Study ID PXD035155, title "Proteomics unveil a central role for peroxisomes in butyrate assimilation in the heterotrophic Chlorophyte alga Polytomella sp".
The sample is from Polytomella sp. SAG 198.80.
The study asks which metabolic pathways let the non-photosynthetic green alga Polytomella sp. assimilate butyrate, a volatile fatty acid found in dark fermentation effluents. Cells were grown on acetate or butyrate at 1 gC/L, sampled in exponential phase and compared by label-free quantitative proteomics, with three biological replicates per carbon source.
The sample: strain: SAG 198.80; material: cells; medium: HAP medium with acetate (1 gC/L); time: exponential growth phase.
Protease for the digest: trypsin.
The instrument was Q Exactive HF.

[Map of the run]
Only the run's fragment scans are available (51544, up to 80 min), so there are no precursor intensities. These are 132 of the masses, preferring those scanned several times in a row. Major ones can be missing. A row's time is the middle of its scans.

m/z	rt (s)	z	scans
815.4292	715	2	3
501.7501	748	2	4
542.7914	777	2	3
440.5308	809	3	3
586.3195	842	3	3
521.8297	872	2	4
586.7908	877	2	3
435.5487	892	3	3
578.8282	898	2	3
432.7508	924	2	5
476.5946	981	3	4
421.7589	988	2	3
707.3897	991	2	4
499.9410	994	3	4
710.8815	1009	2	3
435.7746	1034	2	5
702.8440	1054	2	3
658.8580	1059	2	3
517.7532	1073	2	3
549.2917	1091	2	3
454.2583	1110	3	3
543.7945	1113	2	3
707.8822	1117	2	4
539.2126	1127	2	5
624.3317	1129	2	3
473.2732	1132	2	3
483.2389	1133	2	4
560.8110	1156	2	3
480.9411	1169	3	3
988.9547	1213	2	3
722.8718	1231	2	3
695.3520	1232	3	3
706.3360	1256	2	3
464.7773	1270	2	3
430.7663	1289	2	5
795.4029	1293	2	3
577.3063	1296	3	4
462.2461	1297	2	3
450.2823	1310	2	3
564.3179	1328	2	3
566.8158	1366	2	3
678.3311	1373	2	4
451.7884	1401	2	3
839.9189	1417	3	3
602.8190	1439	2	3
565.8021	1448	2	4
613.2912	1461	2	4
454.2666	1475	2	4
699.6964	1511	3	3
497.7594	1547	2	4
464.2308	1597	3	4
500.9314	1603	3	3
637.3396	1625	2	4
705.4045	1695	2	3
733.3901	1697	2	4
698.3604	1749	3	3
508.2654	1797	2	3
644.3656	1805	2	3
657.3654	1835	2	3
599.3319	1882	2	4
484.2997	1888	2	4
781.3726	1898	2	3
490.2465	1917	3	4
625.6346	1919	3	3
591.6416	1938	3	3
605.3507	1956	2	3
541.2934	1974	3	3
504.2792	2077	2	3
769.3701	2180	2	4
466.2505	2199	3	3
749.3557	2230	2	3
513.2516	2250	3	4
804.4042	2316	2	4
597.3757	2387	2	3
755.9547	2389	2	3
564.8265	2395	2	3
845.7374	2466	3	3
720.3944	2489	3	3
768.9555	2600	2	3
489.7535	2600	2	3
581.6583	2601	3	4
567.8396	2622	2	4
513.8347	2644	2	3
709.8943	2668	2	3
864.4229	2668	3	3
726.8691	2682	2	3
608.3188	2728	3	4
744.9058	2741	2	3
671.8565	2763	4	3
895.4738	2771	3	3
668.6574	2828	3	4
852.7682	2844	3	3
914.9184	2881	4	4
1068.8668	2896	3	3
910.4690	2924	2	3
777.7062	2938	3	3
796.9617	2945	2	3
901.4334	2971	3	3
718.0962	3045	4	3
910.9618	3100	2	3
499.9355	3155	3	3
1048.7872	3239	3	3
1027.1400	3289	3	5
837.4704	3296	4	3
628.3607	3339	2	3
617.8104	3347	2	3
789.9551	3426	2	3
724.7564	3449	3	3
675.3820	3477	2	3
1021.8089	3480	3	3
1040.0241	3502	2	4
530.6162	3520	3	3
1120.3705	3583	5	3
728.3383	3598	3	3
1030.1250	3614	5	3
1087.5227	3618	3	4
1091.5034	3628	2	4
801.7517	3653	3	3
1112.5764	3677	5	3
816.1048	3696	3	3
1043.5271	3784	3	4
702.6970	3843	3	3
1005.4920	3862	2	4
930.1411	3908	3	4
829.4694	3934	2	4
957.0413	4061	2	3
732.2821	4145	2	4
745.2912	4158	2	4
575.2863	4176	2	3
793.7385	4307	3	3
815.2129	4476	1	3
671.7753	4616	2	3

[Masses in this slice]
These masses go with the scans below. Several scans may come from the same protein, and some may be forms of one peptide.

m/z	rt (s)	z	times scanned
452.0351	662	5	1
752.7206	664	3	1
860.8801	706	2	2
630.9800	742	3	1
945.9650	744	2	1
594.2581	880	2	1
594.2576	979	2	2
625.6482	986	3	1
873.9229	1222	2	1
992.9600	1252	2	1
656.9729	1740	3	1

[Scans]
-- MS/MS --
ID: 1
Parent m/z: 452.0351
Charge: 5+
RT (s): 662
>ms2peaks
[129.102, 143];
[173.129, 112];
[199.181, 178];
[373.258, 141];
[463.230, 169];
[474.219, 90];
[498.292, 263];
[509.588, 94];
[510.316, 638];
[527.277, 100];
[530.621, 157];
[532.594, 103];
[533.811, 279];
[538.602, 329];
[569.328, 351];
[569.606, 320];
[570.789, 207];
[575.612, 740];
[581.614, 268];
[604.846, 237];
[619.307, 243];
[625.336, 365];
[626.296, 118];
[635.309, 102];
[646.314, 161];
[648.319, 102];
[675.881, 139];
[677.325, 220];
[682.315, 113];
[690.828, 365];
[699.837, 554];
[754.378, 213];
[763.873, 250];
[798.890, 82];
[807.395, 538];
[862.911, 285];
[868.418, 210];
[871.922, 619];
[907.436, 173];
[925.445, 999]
Best candidate: IISSIESKEESKGNEDHVVR (very strong, 99%)
Peak labels: 199.181 = a2; 373.258 = y3; 463.230 = y8²⁺; 474.219 = internal-ESKE; 509.588 = y13³⁺; 510.316 = y4; 527.277 = y9²⁺; 538.602 = y14³⁺; 570.789 = y10²⁺; 581.614 = y15³⁺; 619.307 = y16³⁺; 625.336 = y5; 626.296 = y11-H2O²⁺; 635.309 = y11²⁺; 648.319 = y17³⁺; 677.325 = y18³⁺; 690.828 = y12-H2O²⁺; 699.837 = y12²⁺; 754.378 = y6; 763.873 = y13²⁺; 798.890 = y14-NH3²⁺; 807.395 = y14²⁺; 862.911 = y15-H2O²⁺; 868.418 = y7; 871.922 = y15²⁺; 907.436 = y8-H2O; 925.445 = y8

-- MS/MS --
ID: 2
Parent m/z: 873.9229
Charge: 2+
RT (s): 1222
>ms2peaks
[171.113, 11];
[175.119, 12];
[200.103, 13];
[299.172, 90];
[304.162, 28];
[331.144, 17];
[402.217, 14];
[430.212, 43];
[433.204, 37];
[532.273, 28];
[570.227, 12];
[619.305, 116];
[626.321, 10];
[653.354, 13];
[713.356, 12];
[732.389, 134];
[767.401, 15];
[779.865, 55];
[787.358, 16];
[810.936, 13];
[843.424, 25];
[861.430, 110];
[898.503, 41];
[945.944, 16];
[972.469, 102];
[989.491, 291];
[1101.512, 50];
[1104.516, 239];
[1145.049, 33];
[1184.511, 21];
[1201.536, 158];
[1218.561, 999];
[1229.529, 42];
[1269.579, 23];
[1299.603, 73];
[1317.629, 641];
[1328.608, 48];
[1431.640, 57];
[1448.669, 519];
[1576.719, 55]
Best candidate: VAQMVNDQELSVEER (very strong, 99%)
Peak labels: 171.113 = b2; 175.119 = y1; 200.103 = internal-AQ; 299.172 = b3; 304.162 = y2; 331.144 = internal-AQM; 402.217 = a4; 430.212 = b4; 433.204 = y3; 532.273 = y4; 619.305 = y5; 732.389 = y6; 779.865 = y13-H2O²⁺; 843.424 = y7-H2O; 861.430 = y7; 972.469 = y8-NH3; 989.491 = y8; 1104.516 = y9; 1201.536 = y10-NH3; 1218.561 = y10; 1317.629 = y11; 1431.640 = y12-NH3; 1448.669 = y12; 1576.719 = y13

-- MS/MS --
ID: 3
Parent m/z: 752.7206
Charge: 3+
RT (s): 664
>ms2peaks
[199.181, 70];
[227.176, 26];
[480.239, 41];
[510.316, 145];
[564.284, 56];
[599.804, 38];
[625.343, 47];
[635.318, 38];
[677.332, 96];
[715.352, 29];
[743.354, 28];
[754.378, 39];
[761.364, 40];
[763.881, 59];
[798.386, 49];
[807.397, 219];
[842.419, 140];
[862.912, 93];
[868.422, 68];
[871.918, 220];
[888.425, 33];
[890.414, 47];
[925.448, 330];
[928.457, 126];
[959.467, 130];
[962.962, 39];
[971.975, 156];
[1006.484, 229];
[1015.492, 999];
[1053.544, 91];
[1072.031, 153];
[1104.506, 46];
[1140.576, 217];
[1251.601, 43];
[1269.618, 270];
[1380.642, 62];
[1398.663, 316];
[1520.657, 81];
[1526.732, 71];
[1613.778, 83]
The same neutral mass as scan 1, in a different charge state and at about the same time. The peaks in common include that scan's y6, y7, y8, y11²⁺, y13²⁺, y14²⁺, y15²⁺ and y18³⁺.
Best candidate: IISSIESKEESKGNEDHVVR (very strong, 99%)
Peak labels: 199.181 = a2; 227.176 = b2; 510.316 = y4; 625.343 = y5; 635.318 = y11²⁺; 677.332 = y18³⁺; 754.378 = y6; 763.881 = y13²⁺; 798.386 = y14-H2O²⁺; 807.397 = y14²⁺; 862.912 = y15-H2O²⁺; 868.422 = y7; 871.918 = y15²⁺; 925.448 = y8; 928.457 = y16²⁺; 962.962 = y17-H2O²⁺; 971.975 = y17²⁺; 1006.484 = y18-H2O²⁺; 1015.492 = y18²⁺; 1053.544 = y9; 1072.031 = y19²⁺; 1140.576 = y10; 1251.601 = y11-H2O; 1269.618 = y11; 1380.642 = y12-H2O; 1398.663 = y12; 1613.778 = y14

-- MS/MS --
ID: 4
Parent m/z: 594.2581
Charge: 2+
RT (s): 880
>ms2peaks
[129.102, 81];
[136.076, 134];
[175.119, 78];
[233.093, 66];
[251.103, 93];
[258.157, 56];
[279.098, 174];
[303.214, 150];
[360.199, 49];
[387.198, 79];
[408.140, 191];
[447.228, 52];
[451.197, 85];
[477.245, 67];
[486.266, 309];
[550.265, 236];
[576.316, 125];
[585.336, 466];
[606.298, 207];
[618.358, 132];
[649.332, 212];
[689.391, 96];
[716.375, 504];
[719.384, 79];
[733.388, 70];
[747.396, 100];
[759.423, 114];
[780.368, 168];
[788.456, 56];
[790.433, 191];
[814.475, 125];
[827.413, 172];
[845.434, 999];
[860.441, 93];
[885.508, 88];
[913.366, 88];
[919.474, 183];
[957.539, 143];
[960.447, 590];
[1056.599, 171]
Best candidate: YDEMVVEM(+15.99)R (very strong, 99%)
Peak labels: 136.076 = Y immonium; 175.119 = y1; 251.103 = a2; 258.157 = y2-CH4SO; 279.098 = b2; 387.198 = y3-CH4SO; 408.140 = b3; 451.197 = y3; 486.266 = y4-CH4SO; 550.265 = y4; 585.336 = y5-CH4SO; 649.332 = y5; 716.375 = y6-CH4SO; 780.368 = y6; 960.447 = y8-CH4SO

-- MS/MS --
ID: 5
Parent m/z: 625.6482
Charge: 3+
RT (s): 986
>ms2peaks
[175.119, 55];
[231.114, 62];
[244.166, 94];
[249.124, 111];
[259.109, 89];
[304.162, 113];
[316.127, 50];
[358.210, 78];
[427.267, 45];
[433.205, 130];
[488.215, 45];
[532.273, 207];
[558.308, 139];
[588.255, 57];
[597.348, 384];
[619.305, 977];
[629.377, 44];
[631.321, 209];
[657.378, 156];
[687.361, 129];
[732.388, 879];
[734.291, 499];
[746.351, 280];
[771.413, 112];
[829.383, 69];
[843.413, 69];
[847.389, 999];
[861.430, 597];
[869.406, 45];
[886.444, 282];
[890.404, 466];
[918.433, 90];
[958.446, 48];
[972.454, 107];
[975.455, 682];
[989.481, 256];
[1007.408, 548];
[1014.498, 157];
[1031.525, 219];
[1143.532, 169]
Against scan 2, the neutral mass is about 128.09 Da heavier. Shared peaks include that scan's y1, y2, y3, y4, y5, y6, y7 and y8. Shifted by that mass: scan 2's b3 to 427.267 (b4 here), b4 to 558.308 (b5 here).
Best candidate: KVAQMVNDQELSVEER (very strong, 99%)
Peak labels: 175.119 = y1; 304.162 = y2; 427.267 = b4; 433.205 = y3; 532.273 = y4; 558.308 = b5; 619.305 = y5; 629.377 = a6; 657.378 = b6; 732.388 = y6; 771.413 = b7; 843.413 = y7-H2O; 861.430 = y7; 886.444 = b8; 989.481 = y8; 1014.498 = b9

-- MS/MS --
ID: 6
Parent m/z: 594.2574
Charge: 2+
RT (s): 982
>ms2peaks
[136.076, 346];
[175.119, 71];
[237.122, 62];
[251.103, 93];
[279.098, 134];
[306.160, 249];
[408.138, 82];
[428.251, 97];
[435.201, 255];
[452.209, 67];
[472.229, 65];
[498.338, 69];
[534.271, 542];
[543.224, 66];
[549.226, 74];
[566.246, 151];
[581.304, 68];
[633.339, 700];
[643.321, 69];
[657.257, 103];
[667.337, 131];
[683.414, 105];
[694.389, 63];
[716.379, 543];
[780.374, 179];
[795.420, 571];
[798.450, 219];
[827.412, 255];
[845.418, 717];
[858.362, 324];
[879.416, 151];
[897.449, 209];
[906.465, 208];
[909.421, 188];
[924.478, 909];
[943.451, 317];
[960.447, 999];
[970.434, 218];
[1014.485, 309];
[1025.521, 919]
Same precursor as scan 4, but 2 min later. A modification may sit on another residue here, which would move the fragments between the two sites. Shared peaks include that scan's b2, b3, y1 and y6.
Best candidate: YDEM(+15.99)VVEMR (very strong, 99%)
Peak labels: 136.076 = Y immonium; 175.119 = y1; 251.103 = a2; 279.098 = b2; 306.160 = y2; 408.138 = b3; 435.201 = y3; 534.271 = y4; 633.339 = y5; 716.379 = y6-CH4SO; 780.374 = y6; 845.418 = y7-CH4SO; 909.421 = y7; 960.447 = y8-CH4SO

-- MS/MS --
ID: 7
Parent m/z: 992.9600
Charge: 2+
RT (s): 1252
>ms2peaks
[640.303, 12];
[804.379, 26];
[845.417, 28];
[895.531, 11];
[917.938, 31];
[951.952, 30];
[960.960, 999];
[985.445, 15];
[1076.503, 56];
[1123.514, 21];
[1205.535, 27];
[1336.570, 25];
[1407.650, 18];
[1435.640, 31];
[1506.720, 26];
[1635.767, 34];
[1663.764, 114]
Best candidate: LAEQAERYDEMVVEM(+15.99)R (strong, 90%)
Peak labels: 845.417 = y7-CH4SO; 960.960 = precursor-CH4SO²⁺; 1076.503 = b9; 1205.535 = b10; 1336.570 = b11; 1407.650 = a12; 1435.640 = b12; 1635.767 = a14; 1663.764 = b14

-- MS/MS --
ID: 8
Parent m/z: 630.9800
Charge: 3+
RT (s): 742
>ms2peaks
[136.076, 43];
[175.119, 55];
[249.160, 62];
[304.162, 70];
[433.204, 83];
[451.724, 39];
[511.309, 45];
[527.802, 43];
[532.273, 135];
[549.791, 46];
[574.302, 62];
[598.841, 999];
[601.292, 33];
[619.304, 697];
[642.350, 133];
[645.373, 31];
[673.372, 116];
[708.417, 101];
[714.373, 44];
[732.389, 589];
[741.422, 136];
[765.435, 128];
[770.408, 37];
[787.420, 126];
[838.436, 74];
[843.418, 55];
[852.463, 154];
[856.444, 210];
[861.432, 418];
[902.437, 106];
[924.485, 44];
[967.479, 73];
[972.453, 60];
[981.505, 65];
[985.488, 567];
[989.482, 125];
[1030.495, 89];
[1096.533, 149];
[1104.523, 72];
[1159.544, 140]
Compared with scan 5, this peptide measures about 16.00 Da heavier. Shared peaks include scan 5's y1, y2, y3, y4, y5, y6, y7 and y8. Shifted by that mass: scan 5's b5 to 574.302, b6 to 673.372, b7 to 787.420, b8 to 902.437, b9 to 1030.495.
Best candidate: KVAQM(+15.99)VNDQELSVEER (very strong, 99%)
Peak labels: 175.119 = y1; 304.162 = y2; 433.204 = y3; 451.724 = b8²⁺; 532.273 = y4; 574.302 = b5; 601.292 = y5-H2O; 619.304 = y5; 645.373 = a6; 673.372 = b6; 714.373 = y6-H2O; 732.389 = y6; 787.420 = b7; 843.418 = y7-H2O; 861.432 = y7; 902.437 = b8; 989.482 = y8; 1030.495 = b9; 1104.523 = y9; 1159.544 = b10

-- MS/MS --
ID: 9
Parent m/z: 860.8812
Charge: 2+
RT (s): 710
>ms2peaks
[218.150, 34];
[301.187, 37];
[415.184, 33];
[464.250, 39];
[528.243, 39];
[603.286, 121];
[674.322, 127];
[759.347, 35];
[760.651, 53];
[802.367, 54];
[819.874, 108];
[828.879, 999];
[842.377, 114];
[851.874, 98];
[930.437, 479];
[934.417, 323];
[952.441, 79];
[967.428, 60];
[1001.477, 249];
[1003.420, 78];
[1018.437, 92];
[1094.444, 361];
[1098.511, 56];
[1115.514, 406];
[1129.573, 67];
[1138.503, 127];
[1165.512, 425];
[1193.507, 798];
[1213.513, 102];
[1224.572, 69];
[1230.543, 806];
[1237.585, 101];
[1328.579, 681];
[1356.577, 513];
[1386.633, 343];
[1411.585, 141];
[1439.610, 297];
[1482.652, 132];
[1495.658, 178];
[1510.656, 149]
Best candidate: (+42.01)-STTTTREDC(+57.02)VYM(+15.99)AK (strong, 90%)
Peak labels: 218.150 = y2; 301.187 = y3-CH4SO; 415.184 = b4-H2O; 464.250 = y4-CH4SO; 528.243 = y4; 802.367 = b7-NH3; 828.879 = precursor-CH4SO²⁺; 851.874 = precursor-H2O²⁺; 934.417 = b8; 1094.444 = b9; 1165.512 = a10; 1193.507 = b10; 1224.572 = y10-CH4SO; 1328.579 = a11; 1356.577 = b11; 1439.610 = b12-CH4SO; 1510.656 = b13-CH4SO

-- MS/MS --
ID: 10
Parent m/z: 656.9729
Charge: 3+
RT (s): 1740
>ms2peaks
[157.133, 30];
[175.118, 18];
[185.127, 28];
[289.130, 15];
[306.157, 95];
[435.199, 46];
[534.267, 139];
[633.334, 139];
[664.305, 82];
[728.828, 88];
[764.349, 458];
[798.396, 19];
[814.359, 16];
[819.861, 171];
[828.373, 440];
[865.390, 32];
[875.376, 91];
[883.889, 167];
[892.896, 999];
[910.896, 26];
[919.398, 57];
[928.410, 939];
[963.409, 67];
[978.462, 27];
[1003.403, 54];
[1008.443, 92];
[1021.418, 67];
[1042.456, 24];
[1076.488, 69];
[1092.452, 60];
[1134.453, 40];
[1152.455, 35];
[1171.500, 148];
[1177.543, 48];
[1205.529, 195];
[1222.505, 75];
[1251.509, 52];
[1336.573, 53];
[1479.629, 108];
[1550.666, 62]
Against scan 7, this peptide measures about 16.01 Da lighter. Shared peaks include that scan's b9, b10 and b11.
Best candidate: LAEQAERYDEMVVEMR (very strong, 99%)
Peak labels: 157.133 = a2; 175.118 = y1; 185.127 = b2; 289.130 = y2-NH3; 306.157 = y2; 435.199 = y3; 534.267 = y4; 633.334 = y5; 664.305 = y10²⁺; 728.828 = y11²⁺; 764.349 = y12²⁺; 798.396 = b7; 819.861 = y13-NH3²⁺; 828.373 = y13²⁺; 883.889 = y14-H2O²⁺; 892.896 = y14²⁺; 919.398 = y15-H2O²⁺; 928.410 = y15²⁺; 1008.443 = y8; 1076.488 = b9; 1171.500 = y9; 1177.543 = a10; 1205.529 = b10; 1336.573 = b11

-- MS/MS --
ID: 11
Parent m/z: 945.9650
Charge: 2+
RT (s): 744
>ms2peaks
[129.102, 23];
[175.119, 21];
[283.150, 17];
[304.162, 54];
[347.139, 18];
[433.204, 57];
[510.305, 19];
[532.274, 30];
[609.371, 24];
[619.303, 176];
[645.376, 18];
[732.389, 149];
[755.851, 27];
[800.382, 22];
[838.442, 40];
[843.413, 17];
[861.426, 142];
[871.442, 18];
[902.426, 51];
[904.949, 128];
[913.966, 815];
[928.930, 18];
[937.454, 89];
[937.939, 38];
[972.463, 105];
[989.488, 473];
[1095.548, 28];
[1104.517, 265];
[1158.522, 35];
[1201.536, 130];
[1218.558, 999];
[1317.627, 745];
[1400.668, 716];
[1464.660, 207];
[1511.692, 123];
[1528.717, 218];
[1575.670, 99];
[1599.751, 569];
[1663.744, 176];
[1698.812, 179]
Same neutral mass as scan 8, in a different charge state and at about the same time. The peaks in common include scan 8's y2, y3, y4, y5, y6, y7, y8 and y9.
Best candidate: KVAQM(+15.99)VNDQELSVEER (very strong, 99%)
Peak labels: 175.119 = y1; 304.162 = y2; 347.139 = internal-AQM(+15.99); 433.204 = y3; 510.305 = b5-CH4SO; 532.274 = y4; 609.371 = b6-CH4SO; 619.303 = y5; 732.389 = y6; 838.442 = b8-CH4SO; 843.413 = y7-H2O; 861.426 = y7; 913.966 = precursor-CH4SO²⁺; 937.454 = precursor-NH3²⁺; 972.463 = y8-NH3; 989.488 = y8; 1095.548 = b10-CH4SO; 1104.517 = y9; 1201.536 = y10-NH3; 1218.558 = y10; 1317.627 = y11; 1400.668 = y12-CH4SO; 1464.660 = y12; 1528.717 = y13-CH4SO; 1599.751 = y14-CH4SO; 1663.744 = y14; 1698.812 = b15-H2O

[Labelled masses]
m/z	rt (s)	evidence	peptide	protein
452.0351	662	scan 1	IISSIESKEESKGNEDHVVR	14-3-3 domain-containing protein (A0A7S0YEX3)
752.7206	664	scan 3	IISSIESKEESKGNEDHVVR	14-3-3 domain-containing protein (A0A7S0YEX3)
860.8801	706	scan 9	(+42.01)-STTTTREDC(+57.02)VYM(+15.99)AK	14-3-3 domain-containing protein (A0A7S0YEX3)
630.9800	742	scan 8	KVAQM(+15.99)VNDQELSVEER	14-3-3 domain-containing protein (A0A7S0YEX3)
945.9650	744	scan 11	KVAQM(+15.99)VNDQELSVEER	14-3-3 domain-containing protein (A0A7S0YEX3)
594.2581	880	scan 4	YDEMVVEM(+15.99)R	14-3-3 domain-containing protein (A0A7S0YEX3)
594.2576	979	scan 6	YDEM(+15.99)VVEMR	14-3-3 domain-containing protein (A0A7S0YEX3)
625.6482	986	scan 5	KVAQMVNDQELSVEER	14-3-3 domain-containing protein (A0A7S0YEX3)
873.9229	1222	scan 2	VAQMVNDQELSVEER	14-3-3 domain-containing protein (A0A7S0YEX3)
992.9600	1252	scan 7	LAEQAERYDEMVVEM(+15.99)R	14-3-3 domain-containing protein (A0A7S0YEX3)
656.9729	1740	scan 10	LAEQAERYDEMVVEMR	14-3-3 domain-containing protein (A0A7S0YEX3)

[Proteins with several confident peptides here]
- Scans 1, 2, 3, 4, 5, 6, 7, 8, 9, 10 and 11: 6 peptides of 14-3-3 domain-containing protein (PPAR00522_LOCUS3004, A0A7S0YEX3, Polytomella parva). These scans cover residues 2-47 and 67-86 of its 259 residues.